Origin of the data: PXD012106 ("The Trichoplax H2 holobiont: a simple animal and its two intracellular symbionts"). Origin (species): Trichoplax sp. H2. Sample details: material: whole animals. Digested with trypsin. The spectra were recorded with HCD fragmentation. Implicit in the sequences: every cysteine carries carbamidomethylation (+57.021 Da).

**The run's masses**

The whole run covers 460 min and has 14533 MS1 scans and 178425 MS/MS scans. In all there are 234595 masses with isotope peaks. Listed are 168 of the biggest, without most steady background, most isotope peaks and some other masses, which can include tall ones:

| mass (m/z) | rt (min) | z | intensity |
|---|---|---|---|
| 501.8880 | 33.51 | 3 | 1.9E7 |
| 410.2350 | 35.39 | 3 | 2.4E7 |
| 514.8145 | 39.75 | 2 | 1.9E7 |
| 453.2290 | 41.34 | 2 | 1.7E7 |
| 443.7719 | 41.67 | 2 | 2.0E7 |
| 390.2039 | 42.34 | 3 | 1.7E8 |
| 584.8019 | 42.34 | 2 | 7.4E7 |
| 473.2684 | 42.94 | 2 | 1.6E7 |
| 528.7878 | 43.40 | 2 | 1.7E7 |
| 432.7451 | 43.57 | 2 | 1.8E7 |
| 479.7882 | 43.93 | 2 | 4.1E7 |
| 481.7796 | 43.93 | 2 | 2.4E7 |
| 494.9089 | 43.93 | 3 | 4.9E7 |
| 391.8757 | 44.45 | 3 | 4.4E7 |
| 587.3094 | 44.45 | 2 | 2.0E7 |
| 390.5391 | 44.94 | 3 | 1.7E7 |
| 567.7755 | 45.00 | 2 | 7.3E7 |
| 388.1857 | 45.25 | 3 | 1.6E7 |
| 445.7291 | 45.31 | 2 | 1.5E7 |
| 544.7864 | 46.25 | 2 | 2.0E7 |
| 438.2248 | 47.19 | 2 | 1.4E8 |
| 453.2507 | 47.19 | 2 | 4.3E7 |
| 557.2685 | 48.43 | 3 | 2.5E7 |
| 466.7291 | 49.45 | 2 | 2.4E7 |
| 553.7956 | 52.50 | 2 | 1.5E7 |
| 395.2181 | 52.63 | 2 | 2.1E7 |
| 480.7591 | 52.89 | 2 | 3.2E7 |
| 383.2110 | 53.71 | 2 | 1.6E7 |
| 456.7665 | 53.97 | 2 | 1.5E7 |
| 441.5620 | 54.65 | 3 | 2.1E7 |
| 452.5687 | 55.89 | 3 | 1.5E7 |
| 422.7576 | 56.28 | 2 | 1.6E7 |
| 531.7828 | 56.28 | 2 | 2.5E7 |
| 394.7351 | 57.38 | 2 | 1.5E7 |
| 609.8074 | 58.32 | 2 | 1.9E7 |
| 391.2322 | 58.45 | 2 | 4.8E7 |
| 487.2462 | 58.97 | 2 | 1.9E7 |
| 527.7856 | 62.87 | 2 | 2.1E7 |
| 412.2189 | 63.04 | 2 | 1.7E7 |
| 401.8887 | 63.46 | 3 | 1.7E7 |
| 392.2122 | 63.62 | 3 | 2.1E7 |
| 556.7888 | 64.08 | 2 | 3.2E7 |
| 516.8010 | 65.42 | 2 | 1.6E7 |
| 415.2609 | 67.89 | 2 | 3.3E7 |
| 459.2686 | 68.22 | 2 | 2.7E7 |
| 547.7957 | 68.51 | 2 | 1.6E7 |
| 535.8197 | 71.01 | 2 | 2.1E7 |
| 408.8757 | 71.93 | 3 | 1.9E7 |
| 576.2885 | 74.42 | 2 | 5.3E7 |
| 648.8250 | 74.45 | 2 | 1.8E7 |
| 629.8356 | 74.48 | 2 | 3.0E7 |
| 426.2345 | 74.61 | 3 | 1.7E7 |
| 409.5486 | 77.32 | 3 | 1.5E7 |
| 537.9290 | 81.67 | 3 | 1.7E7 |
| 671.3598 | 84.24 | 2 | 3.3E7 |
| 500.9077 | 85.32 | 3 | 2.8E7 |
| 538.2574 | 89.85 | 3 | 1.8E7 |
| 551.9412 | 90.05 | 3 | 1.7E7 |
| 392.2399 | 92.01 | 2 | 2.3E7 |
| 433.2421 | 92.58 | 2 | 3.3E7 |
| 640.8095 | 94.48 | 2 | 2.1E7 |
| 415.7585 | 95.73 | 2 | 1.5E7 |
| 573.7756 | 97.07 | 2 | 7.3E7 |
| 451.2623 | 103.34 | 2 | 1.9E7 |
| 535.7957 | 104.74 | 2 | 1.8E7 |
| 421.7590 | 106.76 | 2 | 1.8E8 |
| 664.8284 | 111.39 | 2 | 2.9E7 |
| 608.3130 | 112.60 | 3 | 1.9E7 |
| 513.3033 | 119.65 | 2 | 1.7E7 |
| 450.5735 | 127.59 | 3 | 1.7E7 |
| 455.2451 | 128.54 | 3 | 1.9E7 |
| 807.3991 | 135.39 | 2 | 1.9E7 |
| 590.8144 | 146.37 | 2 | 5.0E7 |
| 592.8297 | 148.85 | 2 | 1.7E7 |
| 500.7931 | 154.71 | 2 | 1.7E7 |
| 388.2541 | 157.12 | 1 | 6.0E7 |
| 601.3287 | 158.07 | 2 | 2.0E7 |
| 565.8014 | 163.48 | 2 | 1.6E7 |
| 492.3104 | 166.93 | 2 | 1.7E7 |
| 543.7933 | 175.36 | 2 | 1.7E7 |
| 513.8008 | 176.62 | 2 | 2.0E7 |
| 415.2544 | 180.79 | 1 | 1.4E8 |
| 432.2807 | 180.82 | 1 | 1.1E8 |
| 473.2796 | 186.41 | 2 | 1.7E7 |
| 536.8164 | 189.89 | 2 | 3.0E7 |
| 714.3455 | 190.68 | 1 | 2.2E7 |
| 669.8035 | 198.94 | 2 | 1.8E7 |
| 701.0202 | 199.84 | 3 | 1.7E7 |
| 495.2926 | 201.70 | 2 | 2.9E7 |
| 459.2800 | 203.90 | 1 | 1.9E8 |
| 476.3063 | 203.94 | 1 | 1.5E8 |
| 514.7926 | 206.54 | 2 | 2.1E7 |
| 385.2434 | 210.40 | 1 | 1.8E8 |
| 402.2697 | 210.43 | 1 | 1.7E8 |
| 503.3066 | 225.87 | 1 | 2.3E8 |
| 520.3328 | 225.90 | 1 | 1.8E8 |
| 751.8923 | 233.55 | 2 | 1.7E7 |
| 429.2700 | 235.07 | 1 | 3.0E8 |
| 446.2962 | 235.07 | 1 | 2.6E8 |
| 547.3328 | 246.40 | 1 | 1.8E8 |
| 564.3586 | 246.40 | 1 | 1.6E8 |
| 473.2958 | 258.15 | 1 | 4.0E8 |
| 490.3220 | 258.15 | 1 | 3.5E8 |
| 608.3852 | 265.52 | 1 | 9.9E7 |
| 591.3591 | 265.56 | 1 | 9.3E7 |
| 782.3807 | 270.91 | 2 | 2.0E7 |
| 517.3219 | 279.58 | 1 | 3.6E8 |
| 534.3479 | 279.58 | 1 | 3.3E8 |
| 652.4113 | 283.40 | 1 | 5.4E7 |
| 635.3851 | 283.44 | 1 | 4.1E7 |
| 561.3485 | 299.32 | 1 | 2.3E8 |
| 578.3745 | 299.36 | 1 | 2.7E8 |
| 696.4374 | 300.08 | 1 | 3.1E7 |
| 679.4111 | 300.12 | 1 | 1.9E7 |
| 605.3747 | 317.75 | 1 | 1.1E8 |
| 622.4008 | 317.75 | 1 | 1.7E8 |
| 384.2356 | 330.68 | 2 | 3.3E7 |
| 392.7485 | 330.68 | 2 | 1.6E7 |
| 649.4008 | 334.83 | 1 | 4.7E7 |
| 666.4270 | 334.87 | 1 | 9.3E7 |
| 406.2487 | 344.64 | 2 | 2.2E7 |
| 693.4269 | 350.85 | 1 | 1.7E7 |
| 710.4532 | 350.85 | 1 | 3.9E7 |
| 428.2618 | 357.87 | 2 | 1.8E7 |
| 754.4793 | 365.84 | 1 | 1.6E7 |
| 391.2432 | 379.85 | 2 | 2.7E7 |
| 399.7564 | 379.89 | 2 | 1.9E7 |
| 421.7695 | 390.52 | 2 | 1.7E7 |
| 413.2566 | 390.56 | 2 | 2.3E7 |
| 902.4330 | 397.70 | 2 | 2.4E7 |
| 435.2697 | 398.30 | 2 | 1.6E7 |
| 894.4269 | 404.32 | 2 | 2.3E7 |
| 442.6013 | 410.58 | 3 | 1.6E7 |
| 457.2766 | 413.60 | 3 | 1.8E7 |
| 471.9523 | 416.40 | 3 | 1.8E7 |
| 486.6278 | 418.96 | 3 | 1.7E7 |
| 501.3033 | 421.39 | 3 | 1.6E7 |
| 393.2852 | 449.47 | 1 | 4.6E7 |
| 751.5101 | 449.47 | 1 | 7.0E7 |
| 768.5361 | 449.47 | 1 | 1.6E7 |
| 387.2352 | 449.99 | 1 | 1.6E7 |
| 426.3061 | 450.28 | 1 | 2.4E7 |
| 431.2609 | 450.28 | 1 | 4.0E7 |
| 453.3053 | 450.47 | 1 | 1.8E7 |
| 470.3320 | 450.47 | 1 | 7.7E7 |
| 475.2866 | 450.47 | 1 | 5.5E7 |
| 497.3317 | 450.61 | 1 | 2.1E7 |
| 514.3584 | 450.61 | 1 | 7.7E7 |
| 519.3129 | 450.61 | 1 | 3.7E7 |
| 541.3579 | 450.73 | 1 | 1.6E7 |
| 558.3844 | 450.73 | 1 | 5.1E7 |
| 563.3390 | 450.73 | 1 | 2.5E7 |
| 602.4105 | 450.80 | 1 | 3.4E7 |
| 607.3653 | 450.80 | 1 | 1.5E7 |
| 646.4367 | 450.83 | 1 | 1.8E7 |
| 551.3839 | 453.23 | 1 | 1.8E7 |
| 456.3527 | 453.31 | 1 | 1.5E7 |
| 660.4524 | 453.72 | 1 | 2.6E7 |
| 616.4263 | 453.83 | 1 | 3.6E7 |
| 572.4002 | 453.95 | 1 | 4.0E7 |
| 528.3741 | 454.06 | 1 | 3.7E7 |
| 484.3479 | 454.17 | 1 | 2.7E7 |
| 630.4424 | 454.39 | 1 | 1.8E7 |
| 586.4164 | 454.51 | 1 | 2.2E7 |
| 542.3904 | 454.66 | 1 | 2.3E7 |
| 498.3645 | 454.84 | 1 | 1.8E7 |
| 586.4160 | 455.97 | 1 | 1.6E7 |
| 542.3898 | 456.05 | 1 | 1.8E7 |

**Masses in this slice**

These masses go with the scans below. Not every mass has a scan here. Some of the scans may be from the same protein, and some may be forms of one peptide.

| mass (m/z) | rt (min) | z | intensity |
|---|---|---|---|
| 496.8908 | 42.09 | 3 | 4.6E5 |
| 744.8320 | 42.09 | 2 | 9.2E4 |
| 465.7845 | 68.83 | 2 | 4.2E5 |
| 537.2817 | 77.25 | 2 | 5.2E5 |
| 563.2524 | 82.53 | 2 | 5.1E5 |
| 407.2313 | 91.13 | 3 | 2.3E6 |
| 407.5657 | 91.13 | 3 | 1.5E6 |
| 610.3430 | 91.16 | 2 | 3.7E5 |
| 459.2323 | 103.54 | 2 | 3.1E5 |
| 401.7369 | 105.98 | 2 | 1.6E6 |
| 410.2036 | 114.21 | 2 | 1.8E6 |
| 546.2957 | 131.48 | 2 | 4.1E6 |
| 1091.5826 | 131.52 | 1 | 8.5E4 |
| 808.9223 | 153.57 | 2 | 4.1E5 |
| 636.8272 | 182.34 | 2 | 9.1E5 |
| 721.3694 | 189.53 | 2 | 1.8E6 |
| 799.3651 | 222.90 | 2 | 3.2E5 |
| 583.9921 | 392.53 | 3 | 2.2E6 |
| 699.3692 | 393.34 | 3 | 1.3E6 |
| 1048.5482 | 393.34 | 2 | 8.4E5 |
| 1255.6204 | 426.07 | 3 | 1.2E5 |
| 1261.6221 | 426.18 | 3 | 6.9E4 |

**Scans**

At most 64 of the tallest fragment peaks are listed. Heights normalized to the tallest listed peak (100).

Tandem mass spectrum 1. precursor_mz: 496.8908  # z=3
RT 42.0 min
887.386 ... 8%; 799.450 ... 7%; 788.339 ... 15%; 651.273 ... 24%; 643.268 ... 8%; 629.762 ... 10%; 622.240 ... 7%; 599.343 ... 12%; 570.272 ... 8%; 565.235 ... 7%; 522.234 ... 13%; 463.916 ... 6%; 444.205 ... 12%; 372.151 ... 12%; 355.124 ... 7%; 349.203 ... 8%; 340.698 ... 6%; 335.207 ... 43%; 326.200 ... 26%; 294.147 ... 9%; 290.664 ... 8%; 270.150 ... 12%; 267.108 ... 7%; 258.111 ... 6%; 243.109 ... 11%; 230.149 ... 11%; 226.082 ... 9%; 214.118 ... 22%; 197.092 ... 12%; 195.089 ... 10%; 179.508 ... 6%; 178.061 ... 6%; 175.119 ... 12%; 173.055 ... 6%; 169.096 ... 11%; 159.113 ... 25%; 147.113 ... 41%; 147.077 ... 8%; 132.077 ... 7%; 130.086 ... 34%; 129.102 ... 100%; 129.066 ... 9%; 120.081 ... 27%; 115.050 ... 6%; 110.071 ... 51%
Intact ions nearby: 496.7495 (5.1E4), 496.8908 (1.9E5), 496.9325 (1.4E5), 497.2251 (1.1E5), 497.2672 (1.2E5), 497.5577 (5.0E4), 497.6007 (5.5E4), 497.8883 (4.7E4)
Ions assigned: 147.113 y1 +K, 522.234 y4 +CNT, 651.273 y5 +E, 788.339 y6 +H, 887.386 y7 +V, 444.205 y7²⁺, 214.118 b2 +VN, 129.102 y1-H2O, 130.086 y1-NH3, 230.149 y2-H2O, 565.235 y9-H2O²⁺, 629.762 y10-NH3²⁺, 197.092 b2-NH3, 372.151 internal NQE, 110.071 H immonium
Suggested sequence: VNQEMVHECNTK, probability 0.99

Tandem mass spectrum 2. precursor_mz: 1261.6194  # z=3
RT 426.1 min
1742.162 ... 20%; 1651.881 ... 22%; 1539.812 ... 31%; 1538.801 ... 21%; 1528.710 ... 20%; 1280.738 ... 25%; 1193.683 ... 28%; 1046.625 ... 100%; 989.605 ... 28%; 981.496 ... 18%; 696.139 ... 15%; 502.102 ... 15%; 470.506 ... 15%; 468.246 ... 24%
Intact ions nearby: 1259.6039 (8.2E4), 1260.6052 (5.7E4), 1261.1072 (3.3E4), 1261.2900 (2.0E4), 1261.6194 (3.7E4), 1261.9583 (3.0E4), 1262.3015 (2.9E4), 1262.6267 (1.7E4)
Ions assigned: 468.246 y4, 989.605 y9, 1046.625 y10 +G, 1193.683 y11 +F, 1280.738 y12 +S, 1538.801 y14 +EE, 1651.881 y15 +I, 1539.812 y14 isotope
Suggested sequence: SGFFM[+15.9949]EPAVLTNVADDNYAAIEESFGPVLVISSFK isolated at M+2, probability 0.55

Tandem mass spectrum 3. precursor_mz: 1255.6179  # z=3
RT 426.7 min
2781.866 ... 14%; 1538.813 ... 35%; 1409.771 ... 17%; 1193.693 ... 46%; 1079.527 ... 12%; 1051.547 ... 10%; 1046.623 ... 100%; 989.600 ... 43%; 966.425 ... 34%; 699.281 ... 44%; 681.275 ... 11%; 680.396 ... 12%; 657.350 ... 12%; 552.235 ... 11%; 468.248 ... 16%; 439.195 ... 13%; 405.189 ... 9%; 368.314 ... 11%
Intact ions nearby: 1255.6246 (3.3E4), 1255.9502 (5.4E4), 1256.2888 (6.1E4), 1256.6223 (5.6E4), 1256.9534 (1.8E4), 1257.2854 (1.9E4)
Ions assigned: 468.248 y4, 680.396 y6 +VI, 989.600 y9 +PVL, 1046.623 y10 +G, 1193.693 y11 +F, 1409.771 y13 +ES, 1538.813 y14 +E, 439.195 b4, 699.281 b6 +ME, 966.425 b9 +PAV, 1079.527 b10 +L, 552.235 b5-H2O, 681.275 b6-H2O
Suggested sequence: SGFFMEPAVLTNVADDNYAAIEESFGPVLVISSFK, probability 0.90

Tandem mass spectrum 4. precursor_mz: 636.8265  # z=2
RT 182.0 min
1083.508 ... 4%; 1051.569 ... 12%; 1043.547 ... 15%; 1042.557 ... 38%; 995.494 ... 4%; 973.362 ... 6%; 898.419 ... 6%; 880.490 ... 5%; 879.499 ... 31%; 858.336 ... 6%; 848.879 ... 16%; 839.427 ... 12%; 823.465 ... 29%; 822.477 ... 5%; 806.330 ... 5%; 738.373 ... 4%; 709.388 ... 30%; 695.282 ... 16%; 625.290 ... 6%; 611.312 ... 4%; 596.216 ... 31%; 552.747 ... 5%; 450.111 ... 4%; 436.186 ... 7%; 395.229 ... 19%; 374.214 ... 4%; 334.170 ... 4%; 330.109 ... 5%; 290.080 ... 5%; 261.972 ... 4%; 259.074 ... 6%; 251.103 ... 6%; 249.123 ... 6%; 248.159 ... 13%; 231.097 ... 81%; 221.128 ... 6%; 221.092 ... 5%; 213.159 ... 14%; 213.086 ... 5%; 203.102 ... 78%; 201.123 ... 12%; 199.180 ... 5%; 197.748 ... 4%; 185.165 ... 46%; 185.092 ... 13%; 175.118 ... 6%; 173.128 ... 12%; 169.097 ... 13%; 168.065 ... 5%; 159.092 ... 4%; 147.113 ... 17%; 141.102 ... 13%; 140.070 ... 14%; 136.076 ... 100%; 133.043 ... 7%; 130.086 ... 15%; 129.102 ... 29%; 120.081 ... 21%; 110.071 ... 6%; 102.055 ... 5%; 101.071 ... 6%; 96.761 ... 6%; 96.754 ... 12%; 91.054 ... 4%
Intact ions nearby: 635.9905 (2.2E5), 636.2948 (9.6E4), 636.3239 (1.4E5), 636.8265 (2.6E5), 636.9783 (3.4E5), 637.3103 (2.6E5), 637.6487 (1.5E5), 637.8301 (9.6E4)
Ions assigned: 147.113 y1 +K, 248.159 y2 +T, 395.229 y3 +F, 709.388 y7, 822.477 y8 +L, 879.499 y9 +G, 1042.557 y10 +Y, 231.097 b2 +TE, 129.102 y1-H2O, 130.086 y1-NH3, 213.086 b2-H2O, 203.102 a2, 221.092 internal YG, 221.128 internal FT-CO, 249.123 internal FT, 102.055 E immonium, 120.081 F immonium, 136.076 Y immonium
Suggested sequence: TEYGLASGVFTK, probability 0.99
Looks chimeric with: LVERPLDIDYVCCEK (3+, m/z 636.98): 213.159 b2, 436.186 y3, 596.216 y4, 695.282 y5, 823.465 b7

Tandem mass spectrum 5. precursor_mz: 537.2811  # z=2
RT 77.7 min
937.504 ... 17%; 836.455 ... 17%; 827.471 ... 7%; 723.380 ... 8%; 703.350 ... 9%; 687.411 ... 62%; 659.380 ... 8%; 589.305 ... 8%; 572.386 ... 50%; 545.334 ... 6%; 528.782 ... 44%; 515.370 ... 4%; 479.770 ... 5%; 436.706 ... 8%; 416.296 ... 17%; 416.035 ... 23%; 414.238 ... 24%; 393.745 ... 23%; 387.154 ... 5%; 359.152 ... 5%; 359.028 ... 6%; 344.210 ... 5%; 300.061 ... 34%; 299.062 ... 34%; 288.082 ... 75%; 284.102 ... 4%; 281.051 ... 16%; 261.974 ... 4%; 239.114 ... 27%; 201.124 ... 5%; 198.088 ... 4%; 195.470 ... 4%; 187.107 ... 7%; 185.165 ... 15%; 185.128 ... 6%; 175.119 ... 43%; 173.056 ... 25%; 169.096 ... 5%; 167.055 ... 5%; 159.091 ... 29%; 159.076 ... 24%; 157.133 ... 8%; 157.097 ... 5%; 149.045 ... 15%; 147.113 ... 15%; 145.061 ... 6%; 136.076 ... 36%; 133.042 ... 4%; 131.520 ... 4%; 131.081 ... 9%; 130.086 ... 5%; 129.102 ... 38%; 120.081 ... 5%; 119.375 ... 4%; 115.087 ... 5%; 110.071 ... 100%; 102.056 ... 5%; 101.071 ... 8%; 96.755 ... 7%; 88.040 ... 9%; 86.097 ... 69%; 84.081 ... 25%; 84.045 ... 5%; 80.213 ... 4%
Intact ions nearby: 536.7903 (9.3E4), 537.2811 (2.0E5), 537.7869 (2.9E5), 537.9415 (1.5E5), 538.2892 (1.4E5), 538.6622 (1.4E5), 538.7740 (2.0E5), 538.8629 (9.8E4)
Ions assigned: 175.119 y1 +R, 416.296 y3 +LK, 515.370 y4 +V, 572.386 y5 +G, 687.411 y6 +D, 344.210 y6²⁺, 393.745 y7²⁺ +V, 479.770 y9²⁺ +GD, 173.056 b2 +DG, 288.082 b3 +D, 387.154 b4 +V, 88.040 a1, 145.061 a2, 84.081 K-NH3 immonium, 86.097 L/I immonium
Suggested sequence: DGDVDGVLKR, probability 0.99

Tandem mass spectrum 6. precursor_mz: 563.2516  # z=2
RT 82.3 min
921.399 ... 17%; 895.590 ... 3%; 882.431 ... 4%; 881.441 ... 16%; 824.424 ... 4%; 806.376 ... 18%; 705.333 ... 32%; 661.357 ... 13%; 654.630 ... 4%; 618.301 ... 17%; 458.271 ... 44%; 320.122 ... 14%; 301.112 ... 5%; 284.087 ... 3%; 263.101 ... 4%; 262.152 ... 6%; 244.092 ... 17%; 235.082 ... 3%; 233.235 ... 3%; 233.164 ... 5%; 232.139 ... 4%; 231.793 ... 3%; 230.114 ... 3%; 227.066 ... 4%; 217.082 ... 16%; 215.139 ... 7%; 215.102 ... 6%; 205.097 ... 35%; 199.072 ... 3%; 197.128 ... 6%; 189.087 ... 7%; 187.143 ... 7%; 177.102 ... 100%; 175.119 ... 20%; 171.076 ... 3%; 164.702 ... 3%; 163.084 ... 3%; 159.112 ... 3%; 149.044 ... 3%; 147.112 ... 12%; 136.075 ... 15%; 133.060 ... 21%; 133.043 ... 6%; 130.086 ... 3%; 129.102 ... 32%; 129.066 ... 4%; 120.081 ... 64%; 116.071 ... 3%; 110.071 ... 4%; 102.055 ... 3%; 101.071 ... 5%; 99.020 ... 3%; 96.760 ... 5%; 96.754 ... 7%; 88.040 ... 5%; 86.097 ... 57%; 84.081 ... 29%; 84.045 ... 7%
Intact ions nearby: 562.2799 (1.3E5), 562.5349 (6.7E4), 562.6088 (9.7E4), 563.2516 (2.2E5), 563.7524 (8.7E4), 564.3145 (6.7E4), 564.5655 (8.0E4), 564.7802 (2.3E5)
Ions assigned: 175.119 y1 +R, 262.152 y2 +S, 458.271 y4 +PV, 618.301 y5 +C, 705.333 y6 +S, 806.376 y7 +T, 921.399 y8 +D, 205.097 b2 +GF, 320.122 b3 +D, 177.102 a2, 171.076 internal TS-H2O, 189.087 internal TS, 197.128 internal PV, 199.072 internal DT-H2O, 217.082 internal DT, 263.101 internal FD, 88.040 D immonium, 120.081 F immonium, 133.043 C(cam) immonium
Suggested sequence: GFDTSCPVSR, probability 0.99

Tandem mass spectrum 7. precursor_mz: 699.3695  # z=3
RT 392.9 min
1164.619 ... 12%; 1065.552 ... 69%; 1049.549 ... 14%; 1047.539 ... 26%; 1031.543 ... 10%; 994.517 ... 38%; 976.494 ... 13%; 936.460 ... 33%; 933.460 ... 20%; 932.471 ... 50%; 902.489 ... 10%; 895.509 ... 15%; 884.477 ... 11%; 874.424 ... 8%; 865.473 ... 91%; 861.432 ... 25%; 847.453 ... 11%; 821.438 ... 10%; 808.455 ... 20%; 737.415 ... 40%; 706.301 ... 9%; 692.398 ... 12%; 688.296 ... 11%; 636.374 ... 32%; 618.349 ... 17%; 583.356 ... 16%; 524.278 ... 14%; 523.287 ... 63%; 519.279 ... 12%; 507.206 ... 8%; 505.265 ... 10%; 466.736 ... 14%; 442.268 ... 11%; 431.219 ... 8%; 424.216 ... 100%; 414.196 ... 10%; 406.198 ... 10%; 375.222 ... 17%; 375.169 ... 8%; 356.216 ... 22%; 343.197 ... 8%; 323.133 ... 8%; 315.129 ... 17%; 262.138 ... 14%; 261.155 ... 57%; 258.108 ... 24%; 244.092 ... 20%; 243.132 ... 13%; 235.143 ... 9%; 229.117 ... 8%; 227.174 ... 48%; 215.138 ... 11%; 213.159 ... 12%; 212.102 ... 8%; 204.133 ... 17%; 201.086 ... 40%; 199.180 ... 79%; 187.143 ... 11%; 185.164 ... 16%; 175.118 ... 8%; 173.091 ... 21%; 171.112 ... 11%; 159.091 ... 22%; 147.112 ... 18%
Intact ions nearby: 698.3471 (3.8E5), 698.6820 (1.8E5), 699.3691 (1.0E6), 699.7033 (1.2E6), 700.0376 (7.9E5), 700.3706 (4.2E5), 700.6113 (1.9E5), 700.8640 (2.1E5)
Ions assigned: 147.112 y1 +K, 204.133 y2 +G, 261.155 y3 +G, 424.216 y4 +Y, 523.287 y5 +V, 636.374 y6 +L, 737.415 y7 +T, 808.455 y8 +A, 865.473 y9 +G, 994.517 y10 +E, 1065.552 y11 +A, 1164.619 y12 +V, 227.174 b2 +LL, 356.216 b3 +E, 519.279 b4 +Y, 618.349 b5 +V, 861.432 b7 +DQ, 932.471 b8 +A, 1031.543 b9 +V, 1047.539 y11-H2O, 524.278 y11-H2O²⁺, 199.180 a2, 171.112 internal AV, 173.091 internal AT, 185.164 internal LV-CO, 187.143 internal TL-CO, 201.086 internal AE, 213.159 internal LV, 215.138 internal TL, 243.132 internal LE, 244.092 internal DQ, 258.108 internal AEG, 315.129 internal DQA, 343.197 internal GATL, 406.198 internal LEY, 414.196 internal VDQA, 505.265 internal LEYV, 507.206 internal EYVD
Suggested sequence: LLEYVDQAVAEGATLVYGGK, probability 0.99

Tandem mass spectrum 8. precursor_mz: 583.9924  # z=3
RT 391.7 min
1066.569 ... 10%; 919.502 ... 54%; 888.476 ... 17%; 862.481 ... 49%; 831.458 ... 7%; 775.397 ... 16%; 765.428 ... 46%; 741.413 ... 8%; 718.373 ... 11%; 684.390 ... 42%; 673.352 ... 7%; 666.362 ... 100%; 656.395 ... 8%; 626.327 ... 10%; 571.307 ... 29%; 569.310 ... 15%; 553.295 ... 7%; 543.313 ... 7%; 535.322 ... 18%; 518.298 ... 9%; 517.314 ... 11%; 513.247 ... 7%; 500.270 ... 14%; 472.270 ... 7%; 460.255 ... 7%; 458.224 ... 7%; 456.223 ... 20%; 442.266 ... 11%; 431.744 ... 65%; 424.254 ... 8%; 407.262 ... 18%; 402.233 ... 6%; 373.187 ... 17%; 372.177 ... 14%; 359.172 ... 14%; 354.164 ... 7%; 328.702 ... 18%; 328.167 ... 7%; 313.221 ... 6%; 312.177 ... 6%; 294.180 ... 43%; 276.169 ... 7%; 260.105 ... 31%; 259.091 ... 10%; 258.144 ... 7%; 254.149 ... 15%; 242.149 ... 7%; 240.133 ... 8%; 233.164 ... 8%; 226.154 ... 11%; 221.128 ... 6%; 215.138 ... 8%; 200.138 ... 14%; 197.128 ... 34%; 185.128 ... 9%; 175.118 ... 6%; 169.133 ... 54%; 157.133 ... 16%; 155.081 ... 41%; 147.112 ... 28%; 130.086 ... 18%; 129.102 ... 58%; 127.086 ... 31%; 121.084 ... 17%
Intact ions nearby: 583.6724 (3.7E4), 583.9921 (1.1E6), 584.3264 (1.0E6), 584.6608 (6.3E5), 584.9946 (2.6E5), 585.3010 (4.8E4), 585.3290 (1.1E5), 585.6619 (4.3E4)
Ions assigned: 147.112 y1 +K, 294.180 y2 +F, 407.262 y3 +I, 535.322 y4 +Q, 666.362 y5 +M, 765.428 y6 +V, 862.481 y7 +P, 431.744 y7²⁺, 919.502 y8 +G, 460.255 y8²⁺, 718.373 b6, 831.458 b7 +L, 888.476 b8 +G, 129.102 y1-H2O, 130.086 y1-NH3, 276.169 y2-H2O, 517.314 y4-H2O, 518.298 y4-NH3, 127.086 internal GP-CO, 155.081 internal GP, 169.133 internal PV-CO, 197.128 internal PV, 200.138 internal AK, 240.133 internal KE-H2O, 242.149 internal QI, 254.149 internal GPV, 258.144 internal KE, 259.091 internal EE, 260.105 internal MQ, 328.167 internal PVM, 354.164 internal EEI-H2O, 359.172 internal VMQ, 372.177 internal EEI, 373.187 internal MQI, 456.223 internal PVMQ, 458.224 internal AKEE, 500.270 internal KEEI, 569.310 internal PVMQI
Suggested sequence: FAKEEILGPVMQIFK, probability 0.75

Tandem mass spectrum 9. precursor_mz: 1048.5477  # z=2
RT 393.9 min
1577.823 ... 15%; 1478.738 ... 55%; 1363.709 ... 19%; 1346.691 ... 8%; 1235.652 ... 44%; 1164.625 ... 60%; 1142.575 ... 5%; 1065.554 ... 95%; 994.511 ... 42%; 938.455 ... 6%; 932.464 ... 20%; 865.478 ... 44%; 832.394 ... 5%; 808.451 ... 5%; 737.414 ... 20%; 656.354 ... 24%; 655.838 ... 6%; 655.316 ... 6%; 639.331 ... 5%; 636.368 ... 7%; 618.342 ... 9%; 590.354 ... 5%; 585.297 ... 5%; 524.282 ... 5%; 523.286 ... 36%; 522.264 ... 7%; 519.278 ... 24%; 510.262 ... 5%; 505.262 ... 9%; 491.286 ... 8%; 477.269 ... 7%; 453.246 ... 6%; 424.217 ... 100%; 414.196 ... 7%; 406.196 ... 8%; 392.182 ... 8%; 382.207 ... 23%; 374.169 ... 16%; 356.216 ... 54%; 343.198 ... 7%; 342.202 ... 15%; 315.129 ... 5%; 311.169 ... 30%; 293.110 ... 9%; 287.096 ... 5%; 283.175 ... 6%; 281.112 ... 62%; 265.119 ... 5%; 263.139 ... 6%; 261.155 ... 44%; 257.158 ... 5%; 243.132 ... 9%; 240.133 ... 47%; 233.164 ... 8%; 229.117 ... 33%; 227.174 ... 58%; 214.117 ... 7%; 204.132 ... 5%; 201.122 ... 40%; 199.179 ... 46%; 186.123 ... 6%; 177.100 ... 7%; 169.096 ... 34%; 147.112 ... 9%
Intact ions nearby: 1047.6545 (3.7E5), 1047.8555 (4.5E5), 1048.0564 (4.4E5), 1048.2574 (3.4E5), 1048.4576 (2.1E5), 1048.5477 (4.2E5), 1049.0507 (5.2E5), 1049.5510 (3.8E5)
The same neutral mass as scan 7, at another charge. Shared peaks include scan 7's y5, y6, y7, y8, y9, y10, y11 and y12.
Ions assigned: 147.112 y1 +K, 204.132 y2 +G, 261.155 y3 +G, 424.217 y4 +Y, 523.286 y5 +V, 636.368 y6 +L, 737.414 y7 +T, 808.451 y8 +A, 865.478 y9 +G, 994.511 y10 +E, 1065.554 y11 +A, 1164.625 y12 +V, 1235.652 y13 +A, 1363.709 y14 +Q, 1478.738 y15 +D, 1577.823 y16 +V, 227.174 b2 +LL, 356.216 b3 +E, 519.278 b4 +Y, 618.342 b5 +V, 932.464 b8 +DQA, 186.123 y2-H2O, 524.282 y11-H2O²⁺, 1346.691 y14-NH3, 199.179 a2, 491.286 a4, 590.354 a5, 243.132 internal LE, 263.139 internal YV, 265.119 internal EY-CO, 293.110 internal EY, 315.129 internal DQA, 343.198 internal GATL, 374.169 internal EYV-H2O, 392.182 internal EYV, 406.196 internal LEY, 414.196 internal VDQA, 477.269 internal TLVY, 505.262 internal LEYV
Suggested sequence: LLEYVDQAVAEGATLVYGGK, probability 0.99

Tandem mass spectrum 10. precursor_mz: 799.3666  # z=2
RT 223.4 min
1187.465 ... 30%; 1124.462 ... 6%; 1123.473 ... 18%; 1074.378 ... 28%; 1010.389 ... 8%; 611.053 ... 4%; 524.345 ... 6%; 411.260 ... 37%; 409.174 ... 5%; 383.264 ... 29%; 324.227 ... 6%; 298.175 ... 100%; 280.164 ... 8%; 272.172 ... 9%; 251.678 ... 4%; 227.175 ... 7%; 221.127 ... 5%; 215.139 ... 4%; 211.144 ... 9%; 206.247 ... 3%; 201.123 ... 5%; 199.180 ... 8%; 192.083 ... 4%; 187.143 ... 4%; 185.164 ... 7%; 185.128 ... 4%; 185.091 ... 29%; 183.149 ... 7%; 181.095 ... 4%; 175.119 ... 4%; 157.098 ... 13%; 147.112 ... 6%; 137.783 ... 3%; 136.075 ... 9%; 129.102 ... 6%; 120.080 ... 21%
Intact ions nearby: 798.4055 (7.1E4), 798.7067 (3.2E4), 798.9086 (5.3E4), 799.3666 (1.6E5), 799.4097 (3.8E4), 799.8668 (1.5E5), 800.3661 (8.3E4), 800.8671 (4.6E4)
Ions assigned: 147.112 y1 +K, 409.174 y3 +M[+15.9949]D, 1074.378 y8, 1187.465 y9 +I, 185.091 b2 +SP, 298.175 b3 +L, 411.260 b4 +I, 524.345 b5 +I, 129.102 y1-H2O, 1010.389 y8-CH4SO, 1123.473 y9-CH4SO, 280.164 b3-H2O, 157.098 a2, 383.264 a4, 183.149 internal PL-CO, 199.180 internal LI-CO, 211.144 internal PL, 227.175 internal LI, 324.227 internal PLI, 120.080 F immonium
Suggested sequence: SPLIIFQDCDM[+15.9949]DK, probability 0.99

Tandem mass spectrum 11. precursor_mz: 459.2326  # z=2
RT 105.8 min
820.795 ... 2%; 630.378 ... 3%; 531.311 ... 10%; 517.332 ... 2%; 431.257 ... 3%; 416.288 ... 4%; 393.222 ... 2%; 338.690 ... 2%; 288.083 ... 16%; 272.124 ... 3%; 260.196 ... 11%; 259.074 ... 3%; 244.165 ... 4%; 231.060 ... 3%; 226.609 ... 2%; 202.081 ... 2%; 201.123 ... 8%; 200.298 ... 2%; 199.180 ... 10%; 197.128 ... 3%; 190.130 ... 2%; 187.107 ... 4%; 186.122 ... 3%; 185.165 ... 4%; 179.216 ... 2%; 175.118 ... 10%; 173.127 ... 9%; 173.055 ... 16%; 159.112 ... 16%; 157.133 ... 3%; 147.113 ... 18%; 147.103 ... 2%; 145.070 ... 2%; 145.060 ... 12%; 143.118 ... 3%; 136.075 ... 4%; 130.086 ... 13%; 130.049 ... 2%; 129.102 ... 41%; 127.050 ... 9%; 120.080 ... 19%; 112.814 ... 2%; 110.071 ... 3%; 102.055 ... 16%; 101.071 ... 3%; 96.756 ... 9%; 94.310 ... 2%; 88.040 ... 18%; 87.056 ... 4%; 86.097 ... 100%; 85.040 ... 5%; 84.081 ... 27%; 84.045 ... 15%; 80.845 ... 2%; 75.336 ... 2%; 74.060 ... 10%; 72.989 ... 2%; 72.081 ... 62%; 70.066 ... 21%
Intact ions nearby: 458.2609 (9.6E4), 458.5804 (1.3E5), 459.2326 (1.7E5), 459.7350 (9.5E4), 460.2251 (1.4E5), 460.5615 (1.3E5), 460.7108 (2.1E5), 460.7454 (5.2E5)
Relative to scan 5, this peptide measures about 156.10 Da lighter. The peaks in common include scan 5's b2 and b3. Shifted by that mass: scan 5's y3 to 260.196 (y2 here), y5 to 416.288 (y4 here), y6 to 531.311 (y5 here).
Ions assigned: 147.113 y1 +K, 260.196 y2 +L, 416.288 y4 +GV, 531.311 y5 +D, 630.378 y6 +V, 173.055 b2 +DG, 288.083 b3 +D, 129.102 y1-H2O, 130.086 y1-NH3, 88.040 a1, 145.060 a2, 272.124 internal GDV, 72.081 V immonium, 84.081 K-NH3 immonium, 86.097 L/I immonium
Suggested sequence: DGDVDGVLK, probability 0.99

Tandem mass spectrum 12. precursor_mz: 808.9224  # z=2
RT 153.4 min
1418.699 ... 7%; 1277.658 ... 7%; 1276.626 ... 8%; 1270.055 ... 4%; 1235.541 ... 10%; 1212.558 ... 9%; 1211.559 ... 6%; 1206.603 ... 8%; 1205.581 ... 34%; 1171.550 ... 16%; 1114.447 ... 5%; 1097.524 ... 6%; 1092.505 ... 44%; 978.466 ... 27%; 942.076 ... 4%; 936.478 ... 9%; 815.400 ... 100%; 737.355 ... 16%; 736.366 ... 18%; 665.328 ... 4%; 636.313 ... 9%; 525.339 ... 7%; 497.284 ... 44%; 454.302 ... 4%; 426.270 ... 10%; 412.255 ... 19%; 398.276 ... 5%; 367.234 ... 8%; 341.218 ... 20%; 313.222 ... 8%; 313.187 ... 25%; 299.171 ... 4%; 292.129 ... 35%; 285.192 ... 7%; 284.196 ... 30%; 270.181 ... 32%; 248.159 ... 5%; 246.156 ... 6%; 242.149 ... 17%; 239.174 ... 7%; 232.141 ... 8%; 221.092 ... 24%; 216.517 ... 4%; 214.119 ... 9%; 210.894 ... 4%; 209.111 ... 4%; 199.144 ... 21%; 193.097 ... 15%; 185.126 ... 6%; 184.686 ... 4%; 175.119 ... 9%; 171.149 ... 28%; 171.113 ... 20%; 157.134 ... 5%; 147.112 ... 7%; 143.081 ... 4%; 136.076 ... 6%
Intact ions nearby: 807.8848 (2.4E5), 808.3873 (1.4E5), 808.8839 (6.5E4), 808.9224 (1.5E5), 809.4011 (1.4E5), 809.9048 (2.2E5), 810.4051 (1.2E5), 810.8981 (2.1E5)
Ions assigned: 175.119 y1 +R, 232.141 y2 +G, 815.400 y8, 978.466 y9 +Y, 1092.505 y10 +N, 1205.581 y11 +L, 1276.626 y12 +A, 1418.699 y14 +AA, 199.144 b2 +VV, 270.181 b3 +A, 341.218 b4 +A, 412.255 b5 +A, 525.339 b6 +L, 665.328 y13-H2O²⁺, 171.149 a2, 313.222 a4, 143.081 internal AA, 157.134 internal AL-CO, 171.113 internal VA, 185.126 internal AL, 214.119 internal AAA, 242.149 internal VAA, 299.171 internal ALN, 313.187 internal VAAA, 136.076 Y immonium
Suggested sequence: VVAAALNYPSQAAEGR, probability 0.99

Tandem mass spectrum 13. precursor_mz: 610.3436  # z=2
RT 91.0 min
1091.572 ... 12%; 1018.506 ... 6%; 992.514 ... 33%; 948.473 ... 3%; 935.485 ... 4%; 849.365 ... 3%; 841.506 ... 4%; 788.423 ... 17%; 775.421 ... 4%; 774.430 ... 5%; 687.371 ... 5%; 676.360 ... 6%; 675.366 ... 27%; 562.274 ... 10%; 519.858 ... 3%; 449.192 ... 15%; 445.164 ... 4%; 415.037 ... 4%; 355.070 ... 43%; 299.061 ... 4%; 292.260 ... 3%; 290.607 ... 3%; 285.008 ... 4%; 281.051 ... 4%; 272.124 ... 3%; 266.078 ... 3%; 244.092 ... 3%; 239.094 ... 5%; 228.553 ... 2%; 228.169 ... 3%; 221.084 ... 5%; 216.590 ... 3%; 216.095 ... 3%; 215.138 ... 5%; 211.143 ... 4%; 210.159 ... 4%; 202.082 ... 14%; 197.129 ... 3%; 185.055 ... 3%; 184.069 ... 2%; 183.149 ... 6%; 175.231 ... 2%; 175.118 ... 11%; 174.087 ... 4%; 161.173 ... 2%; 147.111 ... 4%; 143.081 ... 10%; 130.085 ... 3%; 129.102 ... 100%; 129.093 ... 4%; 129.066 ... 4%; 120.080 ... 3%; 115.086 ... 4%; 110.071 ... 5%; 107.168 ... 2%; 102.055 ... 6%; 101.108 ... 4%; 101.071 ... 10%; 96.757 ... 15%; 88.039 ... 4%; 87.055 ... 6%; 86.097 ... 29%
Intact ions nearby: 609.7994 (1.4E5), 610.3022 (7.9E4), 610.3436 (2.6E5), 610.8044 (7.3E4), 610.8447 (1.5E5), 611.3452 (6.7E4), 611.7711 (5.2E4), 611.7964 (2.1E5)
Ions assigned: 175.118 y1 +R, 687.371 y7, 788.423 y8 +T, 935.485 y9 +F, 992.514 y10 +G, 1091.572 y11 +V, 228.169 b2 +KV, 210.159 b2-H2O, 211.143 b2-NH3, 101.108 a1, 86.097 L/I immonium, 120.080 F immonium
Suggested sequence: KVGFTGSTPIGR, probability 0.99

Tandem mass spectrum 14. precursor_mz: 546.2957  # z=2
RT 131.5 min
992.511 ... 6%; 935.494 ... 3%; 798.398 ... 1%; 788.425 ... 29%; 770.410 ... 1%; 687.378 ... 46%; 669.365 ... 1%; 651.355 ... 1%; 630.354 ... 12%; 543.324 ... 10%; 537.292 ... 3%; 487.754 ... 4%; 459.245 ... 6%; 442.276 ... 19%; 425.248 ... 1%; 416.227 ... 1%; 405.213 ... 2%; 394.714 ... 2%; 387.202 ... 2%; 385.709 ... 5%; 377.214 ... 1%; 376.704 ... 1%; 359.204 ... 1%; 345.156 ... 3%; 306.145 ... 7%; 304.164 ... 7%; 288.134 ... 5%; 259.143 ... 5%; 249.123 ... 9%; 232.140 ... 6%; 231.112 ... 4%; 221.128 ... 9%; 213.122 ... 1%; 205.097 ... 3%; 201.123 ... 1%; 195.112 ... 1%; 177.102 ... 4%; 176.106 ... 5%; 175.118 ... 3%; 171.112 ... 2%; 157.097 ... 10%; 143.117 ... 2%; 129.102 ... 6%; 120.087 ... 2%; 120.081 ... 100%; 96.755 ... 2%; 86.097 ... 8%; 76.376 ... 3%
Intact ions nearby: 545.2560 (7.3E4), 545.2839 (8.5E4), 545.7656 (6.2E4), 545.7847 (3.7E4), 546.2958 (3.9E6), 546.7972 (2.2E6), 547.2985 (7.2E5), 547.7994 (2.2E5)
Relative to scan 13, this peptide measures about 128.10 Da lighter. Recurring here: that scan's y1, y7, y8, y9 and y10.
Ions assigned: 175.118 y1 +R, 232.140 y2 +G, 442.276 y4 +PI, 543.324 y5 +T, 630.354 y6 +S, 687.378 y7 +G, 788.425 y8 +T, 394.714 y8²⁺, 935.494 y9 +F, 992.511 y10 +G, 157.097 b2 +VG, 304.164 b3 +F, 405.213 b4 +T, 425.248 y4-NH3, 669.365 y7-H2O, 770.410 y8-H2O, 385.709 y8-H2O²⁺, 459.245 y9-H2O²⁺, 487.754 y10-H2O²⁺, 387.202 b4-H2O, 129.102 a2, 377.214 a4, 537.292 parent-H2O²⁺, 143.117 internal IG-CO, 171.112 internal IG, 177.102 internal GF-CO, 205.097 internal GF, 221.128 internal FT-CO, 231.112 internal FT-H2O, 249.123 internal FT, 288.134 internal GFT-H2O, 306.145 internal GFT, 86.097 L/I immonium, 120.081 F immonium
Suggested sequence: VGFTGSTPIGR, probability 0.99

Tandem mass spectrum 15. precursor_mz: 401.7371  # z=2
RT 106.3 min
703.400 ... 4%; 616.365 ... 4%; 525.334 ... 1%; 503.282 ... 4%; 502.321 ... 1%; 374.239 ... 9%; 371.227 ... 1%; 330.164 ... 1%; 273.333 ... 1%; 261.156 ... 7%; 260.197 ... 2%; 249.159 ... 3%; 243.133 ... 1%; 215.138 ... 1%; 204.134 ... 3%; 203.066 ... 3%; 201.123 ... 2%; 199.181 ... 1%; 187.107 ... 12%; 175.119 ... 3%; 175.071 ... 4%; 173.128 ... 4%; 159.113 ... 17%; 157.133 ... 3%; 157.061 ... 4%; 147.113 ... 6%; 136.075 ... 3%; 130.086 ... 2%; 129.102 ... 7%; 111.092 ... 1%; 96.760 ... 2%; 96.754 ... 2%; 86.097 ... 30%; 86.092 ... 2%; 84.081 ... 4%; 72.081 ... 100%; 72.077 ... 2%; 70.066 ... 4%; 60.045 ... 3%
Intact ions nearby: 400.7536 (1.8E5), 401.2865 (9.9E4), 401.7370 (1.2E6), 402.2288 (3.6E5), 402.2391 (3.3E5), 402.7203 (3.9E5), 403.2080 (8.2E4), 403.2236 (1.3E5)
Ions assigned: 147.113 y1 +K, 204.134 y2 +G, 261.156 y3 +G, 374.239 y4 +L, 503.282 y5 +E, 616.365 y6 +L, 703.400 y7 +S, 187.107 b2 +VS, 129.102 y1-H2O, 130.086 y1-NH3, 159.113 a2, 173.128 internal SL-CO, 201.123 internal SL, 215.138 internal LE-CO, 243.133 internal LE, 330.164 internal SLE, 60.045 S immonium, 72.081 V immonium, 84.081 K-NH3 immonium, 86.097 L/I immonium
Suggested sequence: VSLELGGK, probability 0.99

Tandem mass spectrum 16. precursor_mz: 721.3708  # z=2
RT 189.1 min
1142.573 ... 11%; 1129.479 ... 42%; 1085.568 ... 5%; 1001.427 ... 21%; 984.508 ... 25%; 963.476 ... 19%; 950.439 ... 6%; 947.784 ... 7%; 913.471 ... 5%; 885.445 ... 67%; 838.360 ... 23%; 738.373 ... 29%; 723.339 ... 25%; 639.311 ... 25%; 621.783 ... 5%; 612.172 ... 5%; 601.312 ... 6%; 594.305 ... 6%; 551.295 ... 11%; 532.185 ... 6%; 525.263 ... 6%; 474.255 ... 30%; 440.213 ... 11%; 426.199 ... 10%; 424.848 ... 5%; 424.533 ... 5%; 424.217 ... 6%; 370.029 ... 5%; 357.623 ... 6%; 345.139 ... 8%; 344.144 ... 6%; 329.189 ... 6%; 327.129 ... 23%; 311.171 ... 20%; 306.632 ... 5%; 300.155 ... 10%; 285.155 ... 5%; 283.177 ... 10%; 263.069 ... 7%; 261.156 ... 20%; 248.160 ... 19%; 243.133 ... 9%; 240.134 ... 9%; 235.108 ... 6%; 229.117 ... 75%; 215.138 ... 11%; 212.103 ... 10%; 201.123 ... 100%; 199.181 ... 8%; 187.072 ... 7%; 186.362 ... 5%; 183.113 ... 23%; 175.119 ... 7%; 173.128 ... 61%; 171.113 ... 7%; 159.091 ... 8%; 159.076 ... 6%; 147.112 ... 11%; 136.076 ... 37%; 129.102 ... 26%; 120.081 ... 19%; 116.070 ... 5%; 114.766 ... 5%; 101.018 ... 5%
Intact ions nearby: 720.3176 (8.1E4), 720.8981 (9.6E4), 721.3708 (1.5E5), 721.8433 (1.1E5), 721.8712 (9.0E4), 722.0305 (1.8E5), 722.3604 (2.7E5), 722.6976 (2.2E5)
Ions assigned: 147.112 y1 +K, 261.156 y2 +N, 424.217 y3 +Y, 525.263 y4 +T, 639.311 y5 +N, 738.373 y6 +V, 885.445 y7 +F, 984.508 y8 +V, 1085.568 y9 +T, 1142.573 y10 +G, 229.117 b2 +LD, 300.155 b3 +A, 129.102 y1-H2O, 440.213 b5-H2O, 201.123 a2, 159.076 internal GT, 187.072 internal DA, 345.139 internal DAGT, 120.081 F immonium, 136.076 Y immonium
Suggested sequence: LDAGTVFVNTYNK, probability 0.99

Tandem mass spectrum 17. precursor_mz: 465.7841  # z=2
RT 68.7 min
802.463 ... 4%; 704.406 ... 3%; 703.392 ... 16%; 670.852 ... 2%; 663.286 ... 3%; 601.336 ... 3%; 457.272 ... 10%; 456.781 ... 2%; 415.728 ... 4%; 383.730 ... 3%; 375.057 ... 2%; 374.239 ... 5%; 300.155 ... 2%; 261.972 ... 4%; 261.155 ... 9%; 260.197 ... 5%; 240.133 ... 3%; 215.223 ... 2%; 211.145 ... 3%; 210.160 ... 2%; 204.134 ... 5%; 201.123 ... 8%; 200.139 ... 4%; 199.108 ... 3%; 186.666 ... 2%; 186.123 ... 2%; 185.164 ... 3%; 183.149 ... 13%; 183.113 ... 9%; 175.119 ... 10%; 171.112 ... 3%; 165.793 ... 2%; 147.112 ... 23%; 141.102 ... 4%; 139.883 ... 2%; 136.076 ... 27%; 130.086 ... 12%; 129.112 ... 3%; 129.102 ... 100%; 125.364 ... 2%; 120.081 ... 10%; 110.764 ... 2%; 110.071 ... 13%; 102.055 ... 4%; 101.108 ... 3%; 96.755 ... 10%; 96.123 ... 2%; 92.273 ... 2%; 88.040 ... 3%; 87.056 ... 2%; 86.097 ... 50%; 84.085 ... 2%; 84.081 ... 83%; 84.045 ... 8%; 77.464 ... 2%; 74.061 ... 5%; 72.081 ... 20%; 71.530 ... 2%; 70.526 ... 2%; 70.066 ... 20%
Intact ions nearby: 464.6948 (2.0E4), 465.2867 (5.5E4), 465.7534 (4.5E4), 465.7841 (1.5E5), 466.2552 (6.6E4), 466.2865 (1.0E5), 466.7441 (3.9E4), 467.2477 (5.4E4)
Compared with scan 15, this peptide measures about 128.09 Da heavier. Shared peaks include scan 15's y1, y2, y3, y4 and y7.
Ions assigned: 147.112 y1 +K, 204.134 y2 +G, 261.155 y3 +G, 374.239 y4 +L, 703.392 y7 +SLE, 802.463 y8 +V, 129.102 y1-H2O, 130.086 y1-NH3, 186.123 y2-H2O, 210.160 b2-H2O, 211.145 b2-NH3, 101.108 a1, 456.781 parent-H2O²⁺, 457.272 parent-NH3²⁺, 300.155 internal ELG, 72.081 V immonium, 84.045 E-H2O immonium, 84.081 K-NH3 immonium, 86.097 L/I immonium, 102.055 E immonium
Suggested sequence: KVSLELGGK, probability 0.95

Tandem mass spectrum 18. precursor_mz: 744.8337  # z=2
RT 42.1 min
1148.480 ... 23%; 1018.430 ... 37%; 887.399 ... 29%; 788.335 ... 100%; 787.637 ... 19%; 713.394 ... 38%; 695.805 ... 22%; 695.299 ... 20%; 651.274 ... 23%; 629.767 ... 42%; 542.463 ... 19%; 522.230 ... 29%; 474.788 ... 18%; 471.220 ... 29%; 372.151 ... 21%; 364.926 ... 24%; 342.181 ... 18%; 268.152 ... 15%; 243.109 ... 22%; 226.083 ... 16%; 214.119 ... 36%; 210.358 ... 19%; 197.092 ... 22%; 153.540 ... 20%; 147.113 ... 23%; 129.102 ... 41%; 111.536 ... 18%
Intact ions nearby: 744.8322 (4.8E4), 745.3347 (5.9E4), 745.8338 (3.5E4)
The same neutral mass as scan 1, in a different charge state and at about the same time. Recurring here: scan 1's b2, y1, y4, y5, y6 and y7.
Ions assigned: 147.113 y1 +K, 522.230 y4 +CNT, 651.274 y5 +E, 788.335 y6 +H, 887.399 y7 +V, 1018.430 y8 +M, 695.299 y11²⁺ +NQE, 214.119 b2 +VN, 342.181 b3 +Q, 471.220 b4 +E, 129.102 y1-H2O, 629.767 y10-NH3²⁺, 197.092 b2-NH3, 243.109 internal NQ, 372.151 internal NQE, 695.805 y11²⁺ isotope
Suggested sequence: VNQEMVHECNTK, probability 0.99

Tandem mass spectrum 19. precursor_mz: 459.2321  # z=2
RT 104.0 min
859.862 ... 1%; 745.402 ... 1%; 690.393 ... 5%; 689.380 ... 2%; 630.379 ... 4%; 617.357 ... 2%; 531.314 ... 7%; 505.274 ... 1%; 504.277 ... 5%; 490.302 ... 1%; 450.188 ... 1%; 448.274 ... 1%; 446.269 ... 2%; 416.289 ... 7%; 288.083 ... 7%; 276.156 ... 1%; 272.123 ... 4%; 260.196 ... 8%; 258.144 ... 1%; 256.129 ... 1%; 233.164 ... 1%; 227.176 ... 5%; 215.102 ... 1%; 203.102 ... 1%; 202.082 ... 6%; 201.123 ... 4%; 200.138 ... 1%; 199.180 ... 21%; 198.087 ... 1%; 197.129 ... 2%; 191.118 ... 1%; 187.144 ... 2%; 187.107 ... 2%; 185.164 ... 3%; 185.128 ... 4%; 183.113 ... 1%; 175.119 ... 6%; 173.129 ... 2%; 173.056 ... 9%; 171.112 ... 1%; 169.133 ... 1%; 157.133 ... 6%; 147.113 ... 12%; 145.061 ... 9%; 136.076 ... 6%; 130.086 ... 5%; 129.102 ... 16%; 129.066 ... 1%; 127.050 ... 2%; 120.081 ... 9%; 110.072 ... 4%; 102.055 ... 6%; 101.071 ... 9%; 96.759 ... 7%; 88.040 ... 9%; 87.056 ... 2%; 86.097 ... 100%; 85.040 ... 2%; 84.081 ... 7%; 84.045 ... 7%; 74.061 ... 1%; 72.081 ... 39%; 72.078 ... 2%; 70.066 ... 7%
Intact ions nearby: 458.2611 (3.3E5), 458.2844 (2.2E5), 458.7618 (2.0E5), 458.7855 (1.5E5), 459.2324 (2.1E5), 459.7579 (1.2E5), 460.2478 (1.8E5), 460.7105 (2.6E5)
Same precursor as scan 11, but 2 min earlier. Recurring here: scan 11's b2, b3, y1, y2, y4, y5 and y6.
Ions assigned: 147.113 y1 +K, 260.196 y2 +L, 416.289 y4 +GV, 531.314 y5 +D, 630.379 y6 +V, 745.402 y7 +D, 173.056 b2 +DG, 288.083 b3 +D, 129.102 y1-H2O, 130.086 y1-NH3, 88.040 a1, 145.061 a2, 187.107 internal DV-CO, 215.102 internal DV, 272.123 internal GDV, 72.081 V immonium, 84.081 K-NH3 immonium, 86.097 L/I immonium
Suggested sequence: DGDVDGVLK, probability 0.99

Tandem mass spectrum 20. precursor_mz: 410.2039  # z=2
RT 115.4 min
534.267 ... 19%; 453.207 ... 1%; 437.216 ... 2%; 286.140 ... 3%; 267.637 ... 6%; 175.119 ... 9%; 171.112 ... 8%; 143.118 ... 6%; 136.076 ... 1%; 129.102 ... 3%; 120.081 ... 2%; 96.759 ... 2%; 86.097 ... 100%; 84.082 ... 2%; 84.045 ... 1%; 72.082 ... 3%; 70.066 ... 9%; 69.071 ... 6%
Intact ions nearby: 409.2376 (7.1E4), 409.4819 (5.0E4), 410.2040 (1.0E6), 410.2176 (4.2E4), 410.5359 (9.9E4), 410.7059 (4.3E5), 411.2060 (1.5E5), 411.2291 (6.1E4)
Ions assigned: 175.119 y1 +R, 437.216 y3 +FD, 534.267 y4 +P, 267.637 y4²⁺, 171.112 b2 +IG, 286.140 b3 +D, 143.118 a2, 70.066 P immonium, 86.097 L/I immonium, 120.081 F immonium
Suggested sequence: IGDPFDR, probability 0.95

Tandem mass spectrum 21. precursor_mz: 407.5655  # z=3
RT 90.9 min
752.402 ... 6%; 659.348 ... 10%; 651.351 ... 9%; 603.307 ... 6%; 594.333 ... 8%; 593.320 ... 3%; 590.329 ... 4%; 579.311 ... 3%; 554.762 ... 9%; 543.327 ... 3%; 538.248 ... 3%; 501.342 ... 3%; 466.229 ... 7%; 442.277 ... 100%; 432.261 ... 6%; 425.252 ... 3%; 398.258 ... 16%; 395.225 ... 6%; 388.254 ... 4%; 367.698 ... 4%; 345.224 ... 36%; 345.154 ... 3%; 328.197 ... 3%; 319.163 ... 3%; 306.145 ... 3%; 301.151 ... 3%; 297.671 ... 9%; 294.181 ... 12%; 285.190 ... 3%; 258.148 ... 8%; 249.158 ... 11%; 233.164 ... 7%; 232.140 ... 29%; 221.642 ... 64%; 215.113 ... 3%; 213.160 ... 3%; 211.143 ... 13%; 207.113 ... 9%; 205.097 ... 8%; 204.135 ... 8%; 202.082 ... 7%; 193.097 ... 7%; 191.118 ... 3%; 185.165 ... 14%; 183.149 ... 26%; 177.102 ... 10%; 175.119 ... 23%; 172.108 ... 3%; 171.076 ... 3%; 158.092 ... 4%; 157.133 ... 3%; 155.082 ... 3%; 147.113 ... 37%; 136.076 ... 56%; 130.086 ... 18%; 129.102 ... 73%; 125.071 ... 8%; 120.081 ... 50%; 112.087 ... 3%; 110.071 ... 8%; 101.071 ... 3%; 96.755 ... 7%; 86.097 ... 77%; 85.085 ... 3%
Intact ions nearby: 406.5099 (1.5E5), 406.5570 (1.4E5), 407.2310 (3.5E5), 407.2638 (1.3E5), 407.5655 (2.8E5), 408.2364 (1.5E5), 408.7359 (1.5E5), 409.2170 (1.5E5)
Ions assigned: 175.119 y1 +R, 232.140 y2 +G, 345.224 y3 +I, 442.277 y4 +P, 221.642 y4²⁺, 543.327 y5 +T, 285.190 b3 +KVG, 432.261 b4 +F, 590.329 b6 +TG, 158.092 y1-NH3, 215.113 y2-NH3, 328.197 y3-NH3, 425.252 y4-NH3, 211.143 b2-NH3, 258.148 b5-H2O²⁺, 659.348 b7-H2O, 177.102 internal GF-CO, 205.097 internal GF, 306.145 internal GFT, 86.097 L/I immonium, 112.087 R-NH3 immonium, 120.081 F immonium
Suggested sequence: KVGFTGSTPIGR isolated at M+1, probability 0.99

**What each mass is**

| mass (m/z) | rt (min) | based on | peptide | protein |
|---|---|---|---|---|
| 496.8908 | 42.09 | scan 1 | VNQEMVHECNTK | oxaloacetate tautomerase (B3SB69) |
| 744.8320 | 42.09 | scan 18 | VNQEMVHECNTK | oxaloacetate tautomerase (B3SB69) |
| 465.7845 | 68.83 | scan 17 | KVSLELGGK | 10-formyltetrahydrofolate dehydrogenase (B3RUH8) |
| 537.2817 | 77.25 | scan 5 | DGDVDGVLKR | 10-formyltetrahydrofolate dehydrogenase (B3RUH8) |
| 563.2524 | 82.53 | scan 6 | GFDTSCPVSR | oxaloacetate tautomerase (B3SB69) |
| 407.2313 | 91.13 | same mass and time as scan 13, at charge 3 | KVGFTGSTPIGR | 10-formyltetrahydrofolate dehydrogenase (B3RUH8) |
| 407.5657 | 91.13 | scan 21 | KVGFTGSTPIGR isolated at M+1 | 10-formyltetrahydrofolate dehydrogenase (B3RUH8) |
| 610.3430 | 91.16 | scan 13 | KVGFTGSTPIGR | 10-formyltetrahydrofolate dehydrogenase (B3RUH8) |
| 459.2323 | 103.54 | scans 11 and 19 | DGDVDGVLK | 10-formyltetrahydrofolate dehydrogenase (B3RUH8) |
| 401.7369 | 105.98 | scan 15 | VSLELGGK | 10-formyltetrahydrofolate dehydrogenase (B3RUH8) |
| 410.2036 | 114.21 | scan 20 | IGDPFDR | 10-formyltetrahydrofolate dehydrogenase (B3RUH8) |
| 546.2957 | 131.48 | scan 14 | VGFTGSTPIGR | 10-formyltetrahydrofolate dehydrogenase (B3RUH8) |
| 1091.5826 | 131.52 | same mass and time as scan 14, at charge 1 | VGFTGSTPIGR | 10-formyltetrahydrofolate dehydrogenase (B3RUH8) |
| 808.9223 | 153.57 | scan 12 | VVAAALNYPSQAAEGR | oxaloacetate tautomerase (B3SB69) |
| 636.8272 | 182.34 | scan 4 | TEYGLASGVFTK | 10-formyltetrahydrofolate dehydrogenase (B3RUH8) |
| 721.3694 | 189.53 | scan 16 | LDAGTVFVNTYNK | 10-formyltetrahydrofolate dehydrogenase (B3RUH8) |
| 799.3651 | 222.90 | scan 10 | SPLIIFQDCDM[+15.9949]DK | 10-formyltetrahydrofolate dehydrogenase (B3RUH8) |
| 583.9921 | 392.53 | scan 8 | FAKEEILGPVMQIFK (uncertain) | - |
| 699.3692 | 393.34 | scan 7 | LLEYVDQAVAEGATLVYGGK | 10-formyltetrahydrofolate dehydrogenase (B3RUH8) |
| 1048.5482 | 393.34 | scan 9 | LLEYVDQAVAEGATLVYGGK | 10-formyltetrahydrofolate dehydrogenase (B3RUH8) |
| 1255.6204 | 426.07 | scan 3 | SGFFMEPAVLTNVADDNYAAIEESFGPVLVISSFK | 10-formyltetrahydrofolate dehydrogenase (B3RUH8) |
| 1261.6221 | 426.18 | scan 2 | SGFFM[+15.9949]EPAVLTNVADDNYAAIEESFGPVLVISSFK isolated at M+2 (uncertain) | 10-formyltetrahydrofolate dehydrogenase (B3RUH8), if the peptide is right |

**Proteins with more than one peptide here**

- Scans 1, 6, 12 and 18: 3 peptides of oxaloacetate tautomerase (TRIADDRAFT_32597, B3SB69, Trichoplax adhaerens). These scans cover residues 11-26, 109-118 and 137-148 of its 205 residues.
- Scans 3, 4, 5, 7, 9, 10, 11, 13, 14, 15, 16, 17, 19, 20 and 21: 12 peptides of 10-formyltetrahydrofolate dehydrogenase (TRIADDRAFT_37496, B3RUH8, Trichoplax adhaerens). These scans cover residues 663-674, 687-708, 754-760, 776-795, 800-844, 848-859 and 871-883 of its 921 residues. Scan 2 may belong here too.